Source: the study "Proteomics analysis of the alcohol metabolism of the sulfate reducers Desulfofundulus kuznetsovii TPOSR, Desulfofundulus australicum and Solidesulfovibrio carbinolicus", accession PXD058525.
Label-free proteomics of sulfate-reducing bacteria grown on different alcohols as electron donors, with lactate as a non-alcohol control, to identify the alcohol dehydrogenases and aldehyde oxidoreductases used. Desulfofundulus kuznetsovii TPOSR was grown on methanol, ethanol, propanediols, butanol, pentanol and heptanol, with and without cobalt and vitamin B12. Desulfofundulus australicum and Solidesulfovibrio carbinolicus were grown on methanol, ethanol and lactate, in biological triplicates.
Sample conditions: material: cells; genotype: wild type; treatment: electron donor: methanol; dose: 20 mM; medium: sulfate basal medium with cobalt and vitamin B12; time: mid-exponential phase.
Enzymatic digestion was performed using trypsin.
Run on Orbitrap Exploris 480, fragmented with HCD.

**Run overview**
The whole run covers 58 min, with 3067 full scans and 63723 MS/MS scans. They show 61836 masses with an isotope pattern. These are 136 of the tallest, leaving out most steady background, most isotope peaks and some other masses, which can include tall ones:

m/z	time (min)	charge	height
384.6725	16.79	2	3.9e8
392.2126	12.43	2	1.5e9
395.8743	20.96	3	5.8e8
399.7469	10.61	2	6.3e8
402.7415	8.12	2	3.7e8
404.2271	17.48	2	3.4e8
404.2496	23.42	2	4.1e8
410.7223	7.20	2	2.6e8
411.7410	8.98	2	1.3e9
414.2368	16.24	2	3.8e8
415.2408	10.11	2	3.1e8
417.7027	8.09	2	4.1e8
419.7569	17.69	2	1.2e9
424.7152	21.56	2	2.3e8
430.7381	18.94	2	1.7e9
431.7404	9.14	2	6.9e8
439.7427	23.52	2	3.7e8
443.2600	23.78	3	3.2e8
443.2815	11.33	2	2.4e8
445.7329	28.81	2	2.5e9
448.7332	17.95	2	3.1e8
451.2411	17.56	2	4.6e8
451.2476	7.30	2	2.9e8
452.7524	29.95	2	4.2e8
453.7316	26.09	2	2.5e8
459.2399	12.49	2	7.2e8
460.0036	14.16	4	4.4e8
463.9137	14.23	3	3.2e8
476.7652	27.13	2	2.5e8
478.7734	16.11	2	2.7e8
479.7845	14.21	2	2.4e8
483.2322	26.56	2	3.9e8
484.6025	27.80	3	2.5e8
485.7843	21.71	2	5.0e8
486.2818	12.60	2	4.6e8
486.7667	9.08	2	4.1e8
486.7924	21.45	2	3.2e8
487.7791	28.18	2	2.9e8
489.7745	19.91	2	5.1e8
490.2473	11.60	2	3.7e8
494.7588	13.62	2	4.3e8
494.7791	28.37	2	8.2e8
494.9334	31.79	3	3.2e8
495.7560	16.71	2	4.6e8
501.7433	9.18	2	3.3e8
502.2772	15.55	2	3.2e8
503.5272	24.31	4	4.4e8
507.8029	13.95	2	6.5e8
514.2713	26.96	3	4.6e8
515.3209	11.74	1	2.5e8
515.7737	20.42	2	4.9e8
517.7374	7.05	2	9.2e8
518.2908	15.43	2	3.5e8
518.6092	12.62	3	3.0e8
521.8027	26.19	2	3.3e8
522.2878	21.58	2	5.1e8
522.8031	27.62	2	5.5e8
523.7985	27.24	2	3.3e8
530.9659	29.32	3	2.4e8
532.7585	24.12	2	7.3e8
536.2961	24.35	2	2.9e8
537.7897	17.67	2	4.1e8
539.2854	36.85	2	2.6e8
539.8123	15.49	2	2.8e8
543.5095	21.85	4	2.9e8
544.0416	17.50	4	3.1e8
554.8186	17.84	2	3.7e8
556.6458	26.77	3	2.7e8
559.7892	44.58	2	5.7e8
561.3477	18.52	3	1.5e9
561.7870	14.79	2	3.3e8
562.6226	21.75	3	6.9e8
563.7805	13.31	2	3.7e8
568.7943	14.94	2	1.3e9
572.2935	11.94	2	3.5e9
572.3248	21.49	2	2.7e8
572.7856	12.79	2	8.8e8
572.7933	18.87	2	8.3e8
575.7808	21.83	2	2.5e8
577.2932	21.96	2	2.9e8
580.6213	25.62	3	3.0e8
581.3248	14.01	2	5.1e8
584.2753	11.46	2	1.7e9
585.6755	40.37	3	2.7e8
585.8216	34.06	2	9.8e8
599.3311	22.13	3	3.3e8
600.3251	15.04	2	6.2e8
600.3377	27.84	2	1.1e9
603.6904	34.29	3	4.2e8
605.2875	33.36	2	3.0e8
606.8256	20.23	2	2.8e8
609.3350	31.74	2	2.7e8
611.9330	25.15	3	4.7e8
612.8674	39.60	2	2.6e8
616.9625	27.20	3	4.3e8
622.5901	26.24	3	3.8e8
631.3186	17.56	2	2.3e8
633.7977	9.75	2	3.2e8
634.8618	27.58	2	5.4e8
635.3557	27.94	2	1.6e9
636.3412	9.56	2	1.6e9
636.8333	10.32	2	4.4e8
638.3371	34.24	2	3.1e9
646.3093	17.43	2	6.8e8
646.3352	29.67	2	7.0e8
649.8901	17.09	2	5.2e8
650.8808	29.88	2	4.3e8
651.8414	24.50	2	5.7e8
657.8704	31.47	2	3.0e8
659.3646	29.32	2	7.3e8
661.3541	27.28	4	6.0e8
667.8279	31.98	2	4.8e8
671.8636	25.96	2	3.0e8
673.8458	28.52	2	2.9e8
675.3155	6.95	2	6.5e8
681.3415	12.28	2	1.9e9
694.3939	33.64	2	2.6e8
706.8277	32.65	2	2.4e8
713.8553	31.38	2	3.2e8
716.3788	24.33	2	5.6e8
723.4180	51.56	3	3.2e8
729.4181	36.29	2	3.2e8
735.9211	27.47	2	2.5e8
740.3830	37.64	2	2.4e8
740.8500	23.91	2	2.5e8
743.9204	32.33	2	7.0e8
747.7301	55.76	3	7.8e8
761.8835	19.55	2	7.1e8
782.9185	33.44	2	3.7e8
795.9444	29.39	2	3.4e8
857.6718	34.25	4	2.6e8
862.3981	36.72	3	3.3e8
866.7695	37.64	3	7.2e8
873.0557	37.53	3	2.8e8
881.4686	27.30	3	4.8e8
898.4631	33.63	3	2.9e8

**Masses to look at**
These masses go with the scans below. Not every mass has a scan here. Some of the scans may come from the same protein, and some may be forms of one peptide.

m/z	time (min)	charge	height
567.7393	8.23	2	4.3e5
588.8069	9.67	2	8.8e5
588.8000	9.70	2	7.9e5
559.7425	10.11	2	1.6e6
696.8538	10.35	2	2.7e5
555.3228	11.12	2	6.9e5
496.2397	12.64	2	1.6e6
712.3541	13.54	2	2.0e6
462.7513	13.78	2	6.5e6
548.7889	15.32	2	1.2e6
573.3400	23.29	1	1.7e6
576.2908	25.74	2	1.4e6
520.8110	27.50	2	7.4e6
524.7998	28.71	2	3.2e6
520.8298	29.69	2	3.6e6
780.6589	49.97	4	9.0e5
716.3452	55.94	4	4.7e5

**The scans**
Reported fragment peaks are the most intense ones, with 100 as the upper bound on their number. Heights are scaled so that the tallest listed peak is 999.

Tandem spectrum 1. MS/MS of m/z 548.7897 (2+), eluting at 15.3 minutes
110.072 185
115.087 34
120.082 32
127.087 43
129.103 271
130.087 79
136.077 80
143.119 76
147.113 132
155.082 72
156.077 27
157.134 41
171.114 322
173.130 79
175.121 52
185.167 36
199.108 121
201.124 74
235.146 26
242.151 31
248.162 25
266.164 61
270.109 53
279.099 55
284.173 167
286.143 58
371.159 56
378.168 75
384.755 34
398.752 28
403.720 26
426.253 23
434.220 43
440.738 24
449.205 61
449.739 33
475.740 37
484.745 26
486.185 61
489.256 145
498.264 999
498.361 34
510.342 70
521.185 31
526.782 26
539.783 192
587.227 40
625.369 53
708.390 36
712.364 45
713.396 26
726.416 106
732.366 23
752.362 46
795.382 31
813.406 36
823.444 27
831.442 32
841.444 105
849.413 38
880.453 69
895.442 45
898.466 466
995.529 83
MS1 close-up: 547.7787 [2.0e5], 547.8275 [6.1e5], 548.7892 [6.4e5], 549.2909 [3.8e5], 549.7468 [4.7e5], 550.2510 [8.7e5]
Peak annotations: y1 (147.113) | y2 (284.173) | y4 (510.342) | y5 (625.369) | y6 (726.416) | y7 (841.444) | y8 (898.466) | y8²⁺ (449.739) | y9 (995.529) | y9²⁺ (498.264) | b2 (199.108) | b4 (371.159) | b6 (587.227) | b8 (813.406) | b9²⁺ (475.740) | y1-H2O (129.103) | y1-NH3 (130.087) | y2-H2O (266.164) | y7-H2O (823.444) | y8-H2O (880.453) | y9-H2O²⁺ (489.256) | a2 (171.114) | p-H2O²⁺ (539.783) | internal PG-CO (127.087) | internal PG (155.082) | internal PGD (270.109) | internal PGDTD (486.185) | imm. H (110.072)
Assignment: TPGDTDLLHK
Certainty: 99%
Source protein: Chemotaxis protein CheA (C3Y92_11455, A0A4V0YQX3, Solidesulfovibrio carbinolicus)

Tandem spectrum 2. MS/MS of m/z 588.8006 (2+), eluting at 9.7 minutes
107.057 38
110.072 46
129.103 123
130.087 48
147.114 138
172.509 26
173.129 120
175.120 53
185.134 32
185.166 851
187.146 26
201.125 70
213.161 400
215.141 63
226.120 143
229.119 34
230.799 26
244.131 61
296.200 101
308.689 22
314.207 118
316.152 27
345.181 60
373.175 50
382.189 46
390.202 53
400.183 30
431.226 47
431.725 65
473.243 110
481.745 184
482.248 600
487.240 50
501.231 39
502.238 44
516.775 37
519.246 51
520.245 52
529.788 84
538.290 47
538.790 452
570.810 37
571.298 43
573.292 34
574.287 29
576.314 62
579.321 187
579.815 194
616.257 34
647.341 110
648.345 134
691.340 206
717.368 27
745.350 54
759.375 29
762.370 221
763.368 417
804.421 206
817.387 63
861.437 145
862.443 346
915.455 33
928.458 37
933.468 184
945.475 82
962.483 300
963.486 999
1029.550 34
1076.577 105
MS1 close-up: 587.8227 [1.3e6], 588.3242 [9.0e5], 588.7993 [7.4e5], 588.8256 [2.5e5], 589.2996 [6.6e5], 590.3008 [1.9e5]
Peak annotations: y1 (147.114) | y5 (576.314) | y6 (691.340) | y7 (804.421) | y8 (933.468) | y9²⁺ (516.775) | b3 (244.131) | b4 (373.175) | b9²⁺ (487.240) | y1-H2O (129.103) | y1-NH3 (130.087) | y8-H2O (915.455) | b3-H2O (226.120) | a4 (345.181)
Assignment: GSVEIDSERGK
Certainty: 90%
Source protein: Chemotaxis protein CheA (C3Y92_11455, A0A4V0YQX3, Solidesulfovibrio carbinolicus)
Further peaks fit a co-eluting peptide: VLTVDKENEK (2+, m/z 587.82): b2 (213.161) | b3 (314.207) | y3 (390.202) | y4 (519.246) | y5 (647.341) | y6 (762.370) | y7 (861.437) | y8 (962.483)

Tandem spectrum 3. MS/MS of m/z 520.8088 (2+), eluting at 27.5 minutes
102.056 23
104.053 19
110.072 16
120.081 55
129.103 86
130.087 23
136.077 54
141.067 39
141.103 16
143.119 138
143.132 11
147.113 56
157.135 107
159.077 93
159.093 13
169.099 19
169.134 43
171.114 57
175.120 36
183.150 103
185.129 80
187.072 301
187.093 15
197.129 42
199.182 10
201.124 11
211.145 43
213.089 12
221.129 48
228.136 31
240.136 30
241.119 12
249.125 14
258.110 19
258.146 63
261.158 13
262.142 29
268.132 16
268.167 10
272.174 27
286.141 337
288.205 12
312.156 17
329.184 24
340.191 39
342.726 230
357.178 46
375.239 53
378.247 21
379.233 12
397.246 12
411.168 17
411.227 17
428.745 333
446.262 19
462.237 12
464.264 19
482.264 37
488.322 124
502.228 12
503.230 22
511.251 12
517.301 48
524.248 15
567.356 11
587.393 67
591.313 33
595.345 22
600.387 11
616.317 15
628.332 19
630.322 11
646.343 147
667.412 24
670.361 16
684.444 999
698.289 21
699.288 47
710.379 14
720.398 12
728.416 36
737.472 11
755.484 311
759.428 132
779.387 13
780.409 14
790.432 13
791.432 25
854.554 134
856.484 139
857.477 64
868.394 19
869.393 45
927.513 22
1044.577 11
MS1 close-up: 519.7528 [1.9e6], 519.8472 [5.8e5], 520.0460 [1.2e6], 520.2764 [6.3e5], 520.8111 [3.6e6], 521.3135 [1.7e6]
Peak annotations: y1 (175.120) | y2 (288.205) | y3 (375.239) | y4 (488.322) | y5 (587.393) | y6 (684.444) | y6²⁺ (342.726) | y7 (755.484) | y7²⁺ (378.247) | y8 (854.554) | b2 (187.072) | b3 (286.141) | b4 (357.178) | y6-NH3 (667.412) | y7-H2O (737.472) | b3-H2O (268.132) | a2 (159.077) | a3 (258.146) | a4 (329.184) | internal AP-CO (141.103) | internal VA-CO (143.119) | internal AP (169.099) | internal PV-CO (169.134) | internal VA (171.114) | internal PV (197.129) | internal LS (201.124) | internal VAP (268.167) | internal PVLS (397.246) | imm. E (102.056)
Assignment: GEVAPVLSLR
Certainty: 98%
Source protein: Chemotaxis protein CheA (C3Y92_11455, A0A4V0YQX3, Solidesulfovibrio carbinolicus)

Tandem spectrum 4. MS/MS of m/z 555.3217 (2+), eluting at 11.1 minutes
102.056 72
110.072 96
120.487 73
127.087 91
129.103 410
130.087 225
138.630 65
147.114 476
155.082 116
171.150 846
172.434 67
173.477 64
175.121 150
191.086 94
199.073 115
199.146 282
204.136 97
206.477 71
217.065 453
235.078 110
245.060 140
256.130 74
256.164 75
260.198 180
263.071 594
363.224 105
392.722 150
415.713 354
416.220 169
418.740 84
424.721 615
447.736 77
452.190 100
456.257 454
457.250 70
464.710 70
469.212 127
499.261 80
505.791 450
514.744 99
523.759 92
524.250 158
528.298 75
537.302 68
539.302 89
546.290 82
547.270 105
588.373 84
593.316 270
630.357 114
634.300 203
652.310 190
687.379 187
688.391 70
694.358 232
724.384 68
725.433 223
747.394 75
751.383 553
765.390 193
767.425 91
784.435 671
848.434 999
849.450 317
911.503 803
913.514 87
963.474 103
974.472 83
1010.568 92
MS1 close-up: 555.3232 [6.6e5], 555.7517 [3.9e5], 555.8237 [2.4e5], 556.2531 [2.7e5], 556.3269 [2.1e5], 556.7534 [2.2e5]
Peak annotations: y1 (147.114) | y2 (260.198) | y5 (588.373) | y6 (725.433) | y6²⁺ (363.224) | y8 (911.503) | y8²⁺ (456.257) | y9 (1010.568) | y9²⁺ (505.791) | b2 (199.146) | b3 (256.164) | b7 (751.383) | y1-H2O (129.103) | y1-NH3 (130.087) | y7-H2O²⁺ (418.740) | y8-NH3²⁺ (447.736) | a2 (171.150) | internal GEHQ (452.190) | imm. E (102.056) | imm. H (110.072)
Assignment: VVGEHQTVIK
Certainty: 99%
Source protein: Chemotaxis protein CheA (C3Y92_11455, A0A4V0YQX3, Solidesulfovibrio carbinolicus)

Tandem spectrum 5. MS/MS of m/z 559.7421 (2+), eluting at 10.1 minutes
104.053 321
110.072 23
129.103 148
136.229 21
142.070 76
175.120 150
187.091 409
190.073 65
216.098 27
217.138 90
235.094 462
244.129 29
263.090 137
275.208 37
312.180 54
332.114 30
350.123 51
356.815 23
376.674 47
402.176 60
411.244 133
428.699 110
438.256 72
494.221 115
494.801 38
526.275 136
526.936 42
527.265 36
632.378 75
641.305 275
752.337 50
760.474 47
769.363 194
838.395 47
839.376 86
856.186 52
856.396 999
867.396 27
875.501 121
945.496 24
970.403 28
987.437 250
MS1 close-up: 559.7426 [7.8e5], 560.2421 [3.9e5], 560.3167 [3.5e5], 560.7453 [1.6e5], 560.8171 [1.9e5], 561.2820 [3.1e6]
Peak annotations: y1 (175.120) | y2 (312.180) | y3 (411.244) | y4 (526.275) | y5 (641.305) | y6 (769.363) | y7 (856.396) | y7²⁺ (428.699) | y8 (987.437) | y8²⁺ (494.221) | b2 (263.090) | b3 (350.123) | y6-NH3 (752.337) | y6-NH3²⁺ (376.674) | y7-NH3 (839.376) | y8-NH3 (970.403) | b3-H2O (332.114) | a2 (235.094) | internal SQ (216.098) | imm. M (104.053) | imm. H (110.072)
Assignment: MMSQDDVHR
Certainty: 99%
Source protein: Chemotaxis protein CheA (C3Y92_11455, A0A4V0YQX3, Solidesulfovibrio carbinolicus)

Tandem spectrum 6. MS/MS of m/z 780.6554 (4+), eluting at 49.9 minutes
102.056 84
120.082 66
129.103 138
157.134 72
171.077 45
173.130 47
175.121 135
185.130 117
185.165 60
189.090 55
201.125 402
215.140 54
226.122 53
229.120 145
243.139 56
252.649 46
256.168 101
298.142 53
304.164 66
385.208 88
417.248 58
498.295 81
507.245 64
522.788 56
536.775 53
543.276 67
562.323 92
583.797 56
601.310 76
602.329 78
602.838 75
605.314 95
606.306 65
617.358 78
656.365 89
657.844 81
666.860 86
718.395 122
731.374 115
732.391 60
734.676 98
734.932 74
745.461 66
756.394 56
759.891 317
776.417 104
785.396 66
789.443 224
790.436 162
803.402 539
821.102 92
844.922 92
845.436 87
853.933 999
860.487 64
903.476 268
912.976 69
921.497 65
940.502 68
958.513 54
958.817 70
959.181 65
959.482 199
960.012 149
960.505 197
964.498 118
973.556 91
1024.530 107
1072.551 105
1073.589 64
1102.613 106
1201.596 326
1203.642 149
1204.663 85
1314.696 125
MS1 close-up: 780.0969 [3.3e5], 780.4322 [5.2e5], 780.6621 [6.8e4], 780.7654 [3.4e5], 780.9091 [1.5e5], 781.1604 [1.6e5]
Peak annotations: y1 (175.121) | y2 (304.164) | y3 (417.248) | y5 (617.358) | y6 (745.461) | y7 (860.487) | y8 (973.556) | y9 (1102.613) | y10 (1203.642) | y10²⁺ (602.329) | y11²⁺ (666.860) | y12²⁺ (731.374) | y13²⁺ (759.891) | y14²⁺ (803.402) | y15²⁺ (853.933) | y16²⁺ (903.476) | y17²⁺ (960.012) | y18²⁺ (1024.530) | y22³⁺ (821.102) | y26³⁺ (964.498) | b2 (229.120) | b9 (959.482) | b10 (1072.551) | b10²⁺ (536.775) | b11 (1201.596) | b11²⁺ (601.310) | b12 (1314.696) | b12²⁺ (657.844) | y4-H2O (498.295) | y15-H2O²⁺ (844.922) | b3-H2O (298.142) | a2 (201.125) | internal ST-H2O (171.077) | internal ST (189.090) | imm. E (102.056)
Assignment: DLSTELGKDIELVTSGEETELDKTVIER
Certainty: 99%
Source protein: Chemotaxis protein CheA (C3Y92_11455, A0A4V0YQX3, Solidesulfovibrio carbinolicus)

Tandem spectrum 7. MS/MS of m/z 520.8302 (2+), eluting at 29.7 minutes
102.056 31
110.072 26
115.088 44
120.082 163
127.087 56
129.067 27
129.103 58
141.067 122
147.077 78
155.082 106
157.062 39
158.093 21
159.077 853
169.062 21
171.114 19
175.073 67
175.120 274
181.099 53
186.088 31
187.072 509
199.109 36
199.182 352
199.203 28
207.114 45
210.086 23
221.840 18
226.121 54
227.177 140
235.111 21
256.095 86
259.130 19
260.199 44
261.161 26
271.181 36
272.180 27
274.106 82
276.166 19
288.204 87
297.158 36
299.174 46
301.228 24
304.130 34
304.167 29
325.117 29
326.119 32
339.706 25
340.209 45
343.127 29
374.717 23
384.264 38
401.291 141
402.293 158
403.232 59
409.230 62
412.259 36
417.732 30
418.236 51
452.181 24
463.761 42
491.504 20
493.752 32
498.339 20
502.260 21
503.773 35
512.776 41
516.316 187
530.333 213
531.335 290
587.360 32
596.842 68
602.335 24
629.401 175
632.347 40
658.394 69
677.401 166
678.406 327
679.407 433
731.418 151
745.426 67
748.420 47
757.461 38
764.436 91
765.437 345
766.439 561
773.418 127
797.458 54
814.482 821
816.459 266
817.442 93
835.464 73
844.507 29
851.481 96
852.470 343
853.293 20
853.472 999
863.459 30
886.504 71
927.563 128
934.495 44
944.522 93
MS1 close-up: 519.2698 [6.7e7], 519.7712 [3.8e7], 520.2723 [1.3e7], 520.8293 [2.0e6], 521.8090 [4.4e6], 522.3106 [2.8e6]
Peak annotations: y1 (175.120) | y3 (403.232) | y4 (516.316) | y5 (629.401) | y6 (757.461) | y7 (814.482) | y8 (927.563) | b2 (227.177) | b4 (412.259) | y1-NH3 (158.093) | y7-NH3 (797.458) | a2 (199.182) | a4 (384.264) | internal LGQ (299.174) | imm. E (102.056)
Assignment: LLGQILVER
Certainty: 99%
Source protein: Chemotaxis protein CheA (C3Y92_11455, A0A4V0YQX3, Solidesulfovibrio carbinolicus)
Further peaks fit a co-eluting peptide: DASSFELIR (2+, m/z 519.27): b2 (187.072) | b3 (274.106) | y2 (288.204) | y3 (401.291) | y4 (530.333) | y5 (677.401) | y6 (764.436)

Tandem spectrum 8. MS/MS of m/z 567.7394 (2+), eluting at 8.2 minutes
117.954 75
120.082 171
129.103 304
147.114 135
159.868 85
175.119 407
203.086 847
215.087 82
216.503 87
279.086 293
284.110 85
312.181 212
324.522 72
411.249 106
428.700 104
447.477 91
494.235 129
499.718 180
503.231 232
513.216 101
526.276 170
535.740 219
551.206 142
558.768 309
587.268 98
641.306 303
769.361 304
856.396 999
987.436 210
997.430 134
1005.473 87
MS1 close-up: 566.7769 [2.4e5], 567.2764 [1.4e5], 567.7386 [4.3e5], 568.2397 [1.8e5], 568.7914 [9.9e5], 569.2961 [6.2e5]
Compared with scan 5, the neutral mass is about 15.99 Da heavier. Recurring here: scan 5's y2, y3, y4, y5, y6, y7, y7²⁺ and y8. Shifted by that mass: that scan's b2 to 279.086.
Peak annotations: y1 (175.119) | y2 (312.181) | y3 (411.249) | y4 (526.276) | y5 (641.306) | y6 (769.361) | y7 (856.396) | y7²⁺ (428.700) | y8 (987.436) | b2 (279.086) | b2-CH4SO (215.087) | p-CH4SO²⁺ (535.740)
Assignment: M[Oxidation]MSQDDVHR
Certainty: 90%
Also possible: MM[Oxidation]SQDDVHR (confidence 10%)
Source protein: Chemotaxis protein CheA (C3Y92_11455, A0A4V0YQX3, Solidesulfovibrio carbinolicus)

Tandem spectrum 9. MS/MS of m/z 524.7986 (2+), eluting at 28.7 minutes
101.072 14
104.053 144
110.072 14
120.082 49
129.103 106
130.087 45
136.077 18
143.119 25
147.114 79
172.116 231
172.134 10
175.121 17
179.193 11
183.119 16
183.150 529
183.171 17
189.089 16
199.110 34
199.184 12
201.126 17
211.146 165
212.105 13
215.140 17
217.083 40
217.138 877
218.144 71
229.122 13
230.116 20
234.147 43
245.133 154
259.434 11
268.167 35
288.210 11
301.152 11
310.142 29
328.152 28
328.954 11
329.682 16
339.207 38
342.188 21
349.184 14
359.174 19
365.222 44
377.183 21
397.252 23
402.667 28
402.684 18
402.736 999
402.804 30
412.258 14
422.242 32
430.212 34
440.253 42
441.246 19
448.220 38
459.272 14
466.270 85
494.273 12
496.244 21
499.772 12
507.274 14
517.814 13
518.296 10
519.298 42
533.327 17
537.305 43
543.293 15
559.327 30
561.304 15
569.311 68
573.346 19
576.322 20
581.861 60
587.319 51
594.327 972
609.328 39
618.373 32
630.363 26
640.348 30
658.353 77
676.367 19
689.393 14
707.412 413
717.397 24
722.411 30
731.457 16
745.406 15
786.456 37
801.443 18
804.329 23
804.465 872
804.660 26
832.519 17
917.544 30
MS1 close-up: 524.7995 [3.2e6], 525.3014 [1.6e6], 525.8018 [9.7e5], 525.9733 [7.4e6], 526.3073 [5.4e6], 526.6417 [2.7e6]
Peak annotations: y1 (147.114) | y3 (365.222) | y4 (466.270) | y5 (537.305) | y6 (594.327) | y7 (707.412) | y8 (804.465) | y8²⁺ (402.736) | y9 (917.544) | b2 (245.133) | b3 (342.188) | y1-H2O (129.103) | y1-NH3 (130.087) | y2-NH3 (201.126) | y5-H2O (519.298) | y6-H2O (576.322) | y8-H2O (786.456) | a2 (217.138) | internal LP-CO (183.150) | internal LP (211.146) | internal GAT-H2O (212.105) | internal GAT (230.116) | internal PIG (268.167) | internal PIGA (339.207) | internal GATF (377.183) | internal PIGAT (440.253) | internal PIGATF (587.319) | imm. M (104.053) | imm. F (120.082)
Assignment: MLPIGATFAK
Certainty: 99%
Source protein: Chemotaxis protein CheA (C3Y92_11455, A0A4V0YQX3, Solidesulfovibrio carbinolicus)

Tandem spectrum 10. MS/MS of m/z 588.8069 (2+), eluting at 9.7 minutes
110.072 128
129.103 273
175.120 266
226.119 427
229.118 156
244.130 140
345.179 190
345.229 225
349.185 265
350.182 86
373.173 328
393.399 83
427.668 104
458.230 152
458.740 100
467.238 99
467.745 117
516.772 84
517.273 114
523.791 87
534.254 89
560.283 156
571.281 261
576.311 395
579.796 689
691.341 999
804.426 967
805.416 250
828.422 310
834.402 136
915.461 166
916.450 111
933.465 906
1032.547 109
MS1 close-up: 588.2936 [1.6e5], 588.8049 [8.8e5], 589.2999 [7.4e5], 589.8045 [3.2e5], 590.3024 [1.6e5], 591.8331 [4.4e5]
The same precursor as scan 2 and at about the same time. Recurring here: that scan's b3, b4, y5, y6, y7, y8 and y9²⁺.
Peak annotations: y5 (576.311) | y6 (691.341) | y7 (804.426) | y8 (933.465) | y8²⁺ (467.238) | y9 (1032.547) | y9²⁺ (516.772) | y10²⁺ (560.283) | b3 (244.130) | b4 (373.173) | y1-H2O (129.103) | y8-H2O (915.461) | y8-NH3 (916.450) | y8-H2O²⁺ (458.230) | b3-H2O (226.119) | a4 (345.179) | p-H2O²⁺ (579.796) | internal VE (229.118)
Assignment: GSVEIDSERGK
Certainty: 90%
Source protein: Chemotaxis protein CheA (C3Y92_11455, A0A4V0YQX3, Solidesulfovibrio carbinolicus)

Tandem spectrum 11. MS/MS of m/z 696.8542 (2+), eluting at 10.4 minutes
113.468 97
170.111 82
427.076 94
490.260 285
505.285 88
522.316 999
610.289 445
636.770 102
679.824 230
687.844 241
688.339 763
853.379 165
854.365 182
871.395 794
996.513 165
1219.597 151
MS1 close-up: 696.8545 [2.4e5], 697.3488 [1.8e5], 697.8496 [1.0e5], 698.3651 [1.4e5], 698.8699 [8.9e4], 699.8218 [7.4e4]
Peak annotations: y4 (522.316) | y8²⁺ (490.260) | b8 (871.395) | y4-NH3 (505.285) | b8-H2O (853.379) | b8-NH3 (854.365) | p-H2O²⁺ (687.844) | p-NH3²⁺ (688.339)
Assignment: QAVDERGDPHLR
Certainty: 60%
Source protein: Chemotaxis protein CheA (C3Y92_11455, A0A4V0YQX3, Solidesulfovibrio carbinolicus), if the peptide is right

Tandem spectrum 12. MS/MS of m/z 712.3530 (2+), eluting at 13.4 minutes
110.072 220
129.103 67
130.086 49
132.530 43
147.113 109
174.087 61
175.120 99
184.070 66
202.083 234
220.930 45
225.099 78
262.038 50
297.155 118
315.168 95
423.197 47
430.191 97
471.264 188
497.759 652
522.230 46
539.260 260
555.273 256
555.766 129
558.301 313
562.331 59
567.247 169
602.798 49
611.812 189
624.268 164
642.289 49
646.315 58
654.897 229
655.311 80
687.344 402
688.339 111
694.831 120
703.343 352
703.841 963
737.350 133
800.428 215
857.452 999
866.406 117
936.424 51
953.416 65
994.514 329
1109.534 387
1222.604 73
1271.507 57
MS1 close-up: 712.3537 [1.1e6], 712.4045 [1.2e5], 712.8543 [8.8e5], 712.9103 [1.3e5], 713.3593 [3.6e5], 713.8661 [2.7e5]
Peak annotations: y1 (175.120) | y4 (471.264) | y5 (558.301) | y6 (687.344) | y7 (800.428) | y8 (857.452) | y9 (994.514) | y9²⁺ (497.759) | y10 (1109.534) | y10²⁺ (555.273) | y11 (1222.604) | y11²⁺ (611.812) | b2 (202.083) | b3 (315.168) | b4 (430.191) | b5 (567.247) | b6 (624.268) | b7 (737.350) | b8 (866.406) | b9 (953.416) | y11-H2O²⁺ (602.798) | y12-H2O²⁺ (646.315) | b2-H2O (184.070) | b3-H2O (297.155) | b9-NH3 (936.424) | a2 (174.087) | a5 (539.260) | p-H2O²⁺ (703.343) | p-NH3²⁺ (703.841) | internal IDHG (423.197) | imm. H (110.072)
Assignment: NSIDHGIESPAQR
Certainty: 99%
Source protein: Chemotaxis protein CheA (C3Y92_11455, A0A4V0YQX3, Solidesulfovibrio carbinolicus)

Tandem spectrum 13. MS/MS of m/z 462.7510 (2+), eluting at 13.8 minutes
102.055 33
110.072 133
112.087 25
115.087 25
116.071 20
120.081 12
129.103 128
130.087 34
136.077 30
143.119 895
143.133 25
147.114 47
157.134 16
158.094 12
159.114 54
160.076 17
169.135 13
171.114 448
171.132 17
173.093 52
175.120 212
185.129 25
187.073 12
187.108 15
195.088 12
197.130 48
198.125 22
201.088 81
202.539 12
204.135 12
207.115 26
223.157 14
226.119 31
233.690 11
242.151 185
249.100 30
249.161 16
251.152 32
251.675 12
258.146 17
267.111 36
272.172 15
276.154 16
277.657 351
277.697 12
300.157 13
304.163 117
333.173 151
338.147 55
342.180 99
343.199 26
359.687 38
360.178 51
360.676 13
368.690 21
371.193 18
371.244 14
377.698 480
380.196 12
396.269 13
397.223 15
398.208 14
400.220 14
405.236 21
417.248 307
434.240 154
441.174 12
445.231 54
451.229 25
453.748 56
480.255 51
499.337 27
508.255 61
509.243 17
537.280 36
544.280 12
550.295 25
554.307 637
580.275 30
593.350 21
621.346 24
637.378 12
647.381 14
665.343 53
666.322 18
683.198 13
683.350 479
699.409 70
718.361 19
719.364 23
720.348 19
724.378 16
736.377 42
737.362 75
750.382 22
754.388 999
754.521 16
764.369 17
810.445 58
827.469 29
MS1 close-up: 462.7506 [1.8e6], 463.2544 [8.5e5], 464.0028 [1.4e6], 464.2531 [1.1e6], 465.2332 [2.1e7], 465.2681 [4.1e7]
Peak annotations: y1 (175.120) | y2 (304.163) | y3 (417.248) | y4 (554.307) | y4²⁺ (277.657) | y5 (683.350) | y5²⁺ (342.180) | y6 (754.388) | y6²⁺ (377.698) | y7²⁺ (434.240) | b2 (171.114) | b3 (242.151) | b4 (371.193) | b5 (508.255) | b7 (750.382) | y1-NH3 (158.094) | y3-NH3 (400.220) | y4-NH3 (537.280) | y5-H2O (665.343) | y5-NH3 (666.322) | y5-H2O²⁺ (333.173) | y6-H2O (736.377) | y6-NH3 (737.362) | y6-H2O²⁺ (368.690) | a2 (143.119) | a4 (343.199) | a5 (480.255) | p-H2O²⁺ (453.748) | internal LA-CO (157.134) | internal AE-CO (173.093) | internal LA (185.129) | internal AE (201.088) | internal HL-CO (223.157) | internal EH-H2O (249.100) | internal HL (251.152) | internal EH (267.111) | internal AEH (338.147) | internal EHL (380.196) | internal LAEH (451.229) | imm. E (102.055) | imm. H (110.072) | imm. R-NH3 (112.087)
Assignment: GLAEHLER
Certainty: 99%
Source protein: Chemotaxis protein CheA (C3Y92_11455, A0A4V0YQX3, Solidesulfovibrio carbinolicus)

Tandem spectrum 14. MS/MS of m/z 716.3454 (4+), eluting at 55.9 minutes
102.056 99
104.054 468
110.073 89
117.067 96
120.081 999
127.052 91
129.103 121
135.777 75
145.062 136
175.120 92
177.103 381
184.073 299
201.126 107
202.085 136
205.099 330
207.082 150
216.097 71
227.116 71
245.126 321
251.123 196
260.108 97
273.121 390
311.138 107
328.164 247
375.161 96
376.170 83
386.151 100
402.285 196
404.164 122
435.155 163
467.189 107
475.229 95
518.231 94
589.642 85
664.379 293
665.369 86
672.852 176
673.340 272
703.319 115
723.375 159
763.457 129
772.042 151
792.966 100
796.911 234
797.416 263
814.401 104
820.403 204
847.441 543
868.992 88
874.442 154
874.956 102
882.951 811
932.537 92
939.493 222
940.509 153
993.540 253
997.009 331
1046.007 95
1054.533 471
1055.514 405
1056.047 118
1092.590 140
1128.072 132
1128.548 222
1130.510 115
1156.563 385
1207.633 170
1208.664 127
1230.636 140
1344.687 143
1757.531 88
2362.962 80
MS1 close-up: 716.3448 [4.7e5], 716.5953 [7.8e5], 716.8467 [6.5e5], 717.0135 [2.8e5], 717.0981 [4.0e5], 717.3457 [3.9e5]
Peak annotations: y1 (175.120) | y3 (402.285) | y5 (664.379) | y6 (763.457) | y8 (993.540) | y10 (1207.633) | y11 (1344.687) | y11²⁺ (672.852) | y12²⁺ (723.375) | y13²⁺ (796.911) | y14²⁺ (847.441) | y15²⁺ (882.951) | y16²⁺ (939.493) | y17²⁺ (997.009) | y18²⁺ (1054.533) | y19²⁺ (1128.072) | y20²⁺ (1156.563) | y21³⁺ (820.403) | b2 (145.062) | b3 (202.085) | b4 (273.121) | b5 (404.164) | y15-NH3²⁺ (874.442) | y18-NH3²⁺ (1046.007) | b2-H2O (127.052) | b3-H2O (184.073) | b5-H2O (386.151) | a2 (117.067) | a4 (245.126) | a5 (376.170) | internal FG-CO (177.103) | internal TV (201.126) | internal FG (205.099) | internal SGA (216.097) | internal GAM (260.108) | internal GFDD (435.155) | imm. E (102.056) | imm. M (104.054) | imm. H (110.073) | imm. F (120.081) | y13²⁺+i (797.416)
Assignment: GSGAMFGFDDIATFTHDVETVFDKVR
Certainty: 99%
Source protein: Chemotaxis protein CheA (C3Y92_11455, A0A4V0YQX3, Solidesulfovibrio carbinolicus)

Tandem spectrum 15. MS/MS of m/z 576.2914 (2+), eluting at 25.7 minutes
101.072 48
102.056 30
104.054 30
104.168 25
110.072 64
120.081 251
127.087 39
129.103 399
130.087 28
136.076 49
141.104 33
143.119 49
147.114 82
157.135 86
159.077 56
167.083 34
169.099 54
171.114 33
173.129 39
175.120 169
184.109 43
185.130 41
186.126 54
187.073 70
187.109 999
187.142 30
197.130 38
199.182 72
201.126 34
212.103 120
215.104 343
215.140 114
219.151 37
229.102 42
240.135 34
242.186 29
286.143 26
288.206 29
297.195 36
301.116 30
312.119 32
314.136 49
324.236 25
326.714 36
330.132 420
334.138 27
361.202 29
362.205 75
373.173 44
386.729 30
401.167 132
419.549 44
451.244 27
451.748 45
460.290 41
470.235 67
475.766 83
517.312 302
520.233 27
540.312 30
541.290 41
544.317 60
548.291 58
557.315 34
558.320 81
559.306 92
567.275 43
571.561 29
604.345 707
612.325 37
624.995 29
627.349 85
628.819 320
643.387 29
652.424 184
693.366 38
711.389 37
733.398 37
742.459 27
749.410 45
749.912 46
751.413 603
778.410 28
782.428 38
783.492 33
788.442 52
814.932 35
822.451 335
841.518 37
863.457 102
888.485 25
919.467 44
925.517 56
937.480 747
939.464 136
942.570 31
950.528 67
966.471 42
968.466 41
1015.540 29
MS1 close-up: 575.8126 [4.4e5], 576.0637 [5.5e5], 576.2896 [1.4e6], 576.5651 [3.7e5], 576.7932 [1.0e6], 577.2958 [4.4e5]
Peak annotations: y1 (175.120) | y2 (288.206) | y4 (460.290) | y5 (517.312) | y6 (604.345) | y7 (751.413) | y8 (822.451) | y9 (937.480) | b2 (215.104) | b3 (330.132) | b4 (401.167) | y7-H2O (733.398) | y9-H2O (919.467) | b3-H2O (312.119) | a2 (187.109) | a4 (373.173) | internal DA-CO (159.077) | internal DA (187.073) | internal TI-H2O (197.130) | internal TI (215.140) | internal VDA (286.143) | imm. F (120.081)
Assignment: DVDAFSGATIR
Certainty: 99%
Source protein: Chemotaxis protein CheA (C3Y92_11455, A0A4V0YQX3, Solidesulfovibrio carbinolicus)

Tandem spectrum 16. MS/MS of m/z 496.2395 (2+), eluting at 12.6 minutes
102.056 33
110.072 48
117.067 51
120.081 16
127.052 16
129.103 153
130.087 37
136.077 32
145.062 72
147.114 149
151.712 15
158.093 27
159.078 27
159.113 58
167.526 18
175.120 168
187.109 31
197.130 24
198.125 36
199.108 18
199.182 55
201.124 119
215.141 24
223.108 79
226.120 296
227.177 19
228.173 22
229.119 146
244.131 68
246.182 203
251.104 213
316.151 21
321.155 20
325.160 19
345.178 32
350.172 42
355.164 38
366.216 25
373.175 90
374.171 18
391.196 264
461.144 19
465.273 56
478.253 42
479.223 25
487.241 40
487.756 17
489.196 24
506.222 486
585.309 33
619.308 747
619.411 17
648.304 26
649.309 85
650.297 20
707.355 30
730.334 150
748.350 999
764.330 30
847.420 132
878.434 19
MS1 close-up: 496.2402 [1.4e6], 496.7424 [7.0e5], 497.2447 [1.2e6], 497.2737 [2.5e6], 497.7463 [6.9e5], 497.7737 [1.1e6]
Compared with scan 2, this peptide measures about 185.12 Da lighter. The peaks in common include scan 2's b3 and b4. Moved by the same mass: scan 2's y5 to 391.196 (y3 here), y6 to 506.222 (y4 here), y7 to 619.308 (y5 here), y8 to 748.350 (y6 here).
Peak annotations: y1 (175.120) | y3 (391.196) | y4 (506.222) | y5 (619.308) | y6 (748.350) | y7 (847.420) | b2 (145.062) | b3 (244.131) | b4 (373.175) | y1-NH3 (158.093) | y3-NH3 (374.171) | y4-NH3 (489.196) | y6-H2O (730.334) | b2-H2O (127.052) | b3-H2O (226.120) | b4-H2O (355.164) | a2 (117.067) | a4 (345.178) | internal SV-CO (159.113) | internal SV (187.109) | internal VE-CO (201.124) | internal VE (229.119) | internal SVE (316.151) | imm. E (102.056)
Assignment: GSVEIDSER
Certainty: 99%
Source protein: Chemotaxis protein CheA (C3Y92_11455, A0A4V0YQX3, Solidesulfovibrio carbinolicus)

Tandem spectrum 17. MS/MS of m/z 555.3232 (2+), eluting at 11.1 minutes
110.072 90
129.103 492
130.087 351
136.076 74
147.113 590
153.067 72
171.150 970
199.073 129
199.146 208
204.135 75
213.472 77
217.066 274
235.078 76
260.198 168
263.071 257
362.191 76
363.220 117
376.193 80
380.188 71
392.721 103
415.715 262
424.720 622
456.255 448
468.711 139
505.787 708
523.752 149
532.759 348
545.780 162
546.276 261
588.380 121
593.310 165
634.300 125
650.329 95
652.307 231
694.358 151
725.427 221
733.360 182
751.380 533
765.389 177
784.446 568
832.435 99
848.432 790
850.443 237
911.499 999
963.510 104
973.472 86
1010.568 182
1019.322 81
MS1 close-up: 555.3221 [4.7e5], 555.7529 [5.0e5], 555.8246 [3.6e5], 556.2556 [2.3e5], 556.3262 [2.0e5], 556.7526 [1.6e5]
The same precursor as scan 4 and at about the same time. The peaks in common include scan 4's y2, y5, y6, y6²⁺, y8, y8²⁺, y9 and y9²⁺.
Peak annotations: y1 (147.113) | y2 (260.198) | y5 (588.380) | y6 (725.427) | y6²⁺ (363.220) | y8 (911.499) | y8²⁺ (456.255) | y9 (1010.568) | y9²⁺ (505.787) | b2 (199.146) | b6 (650.329) | b7 (751.380) | b7²⁺ (376.193) | b8 (850.443) | y1-H2O (129.103) | y1-NH3 (130.087) | b7-H2O (733.360) | b8-H2O (832.435) | a2 (171.150) | imm. H (110.072)
Assignment: VVGEHQTVIK
Certainty: 99%
Source protein: Chemotaxis protein CheA (C3Y92_11455, A0A4V0YQX3, Solidesulfovibrio carbinolicus)

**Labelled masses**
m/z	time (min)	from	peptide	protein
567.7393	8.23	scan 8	M[Oxidation]MSQDDVHR (site uncertain)	Chemotaxis protein CheA (A0A4V0YQX3)
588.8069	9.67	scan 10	GSVEIDSERGK	Chemotaxis protein CheA (A0A4V0YQX3)
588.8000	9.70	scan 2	GSVEIDSERGK	Chemotaxis protein CheA (A0A4V0YQX3)
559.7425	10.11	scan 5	MMSQDDVHR	Chemotaxis protein CheA (A0A4V0YQX3)
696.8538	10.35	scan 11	QAVDERGDPHLR (uncertain)	Chemotaxis protein CheA (A0A4V0YQX3), if the peptide is right
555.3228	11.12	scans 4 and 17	VVGEHQTVIK	Chemotaxis protein CheA (A0A4V0YQX3)
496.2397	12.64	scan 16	GSVEIDSER	Chemotaxis protein CheA (A0A4V0YQX3)
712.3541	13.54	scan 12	NSIDHGIESPAQR	Chemotaxis protein CheA (A0A4V0YQX3)
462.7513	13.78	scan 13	GLAEHLER	Chemotaxis protein CheA (A0A4V0YQX3)
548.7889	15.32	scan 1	TPGDTDLLHK	Chemotaxis protein CheA (A0A4V0YQX3)
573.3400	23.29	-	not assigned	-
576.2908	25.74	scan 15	DVDAFSGATIR	Chemotaxis protein CheA (A0A4V0YQX3)
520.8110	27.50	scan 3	GEVAPVLSLR	Chemotaxis protein CheA (A0A4V0YQX3)
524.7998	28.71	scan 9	MLPIGATFAK	Chemotaxis protein CheA (A0A4V0YQX3)
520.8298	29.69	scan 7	LLGQILVER	Chemotaxis protein CheA (A0A4V0YQX3)
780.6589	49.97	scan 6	DLSTELGKDIELVTSGEETELDKTVIER	Chemotaxis protein CheA (A0A4V0YQX3)
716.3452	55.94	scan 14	GSGAMFGFDDIATFTHDVETVFDKVR	Chemotaxis protein CheA (A0A4V0YQX3)

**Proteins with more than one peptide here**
- Scans 1, 2, 3, 4, 5, 6, 7, 8, 9, 10, 12, 13, 14, 15, 16 and 17: 13 peptides of Chemotaxis protein CheA (C3Y92_11455, A0A4V0YQX3, Solidesulfovibrio carbinolicus). These scans cover residues 1-9, 33-42, 52-77, 251-259, 357-364, 378-387, 394-421, 432-444, 540-550, 606-615, 647-656 and 664-674 of its 700 residues. Scan 11 may belong here too.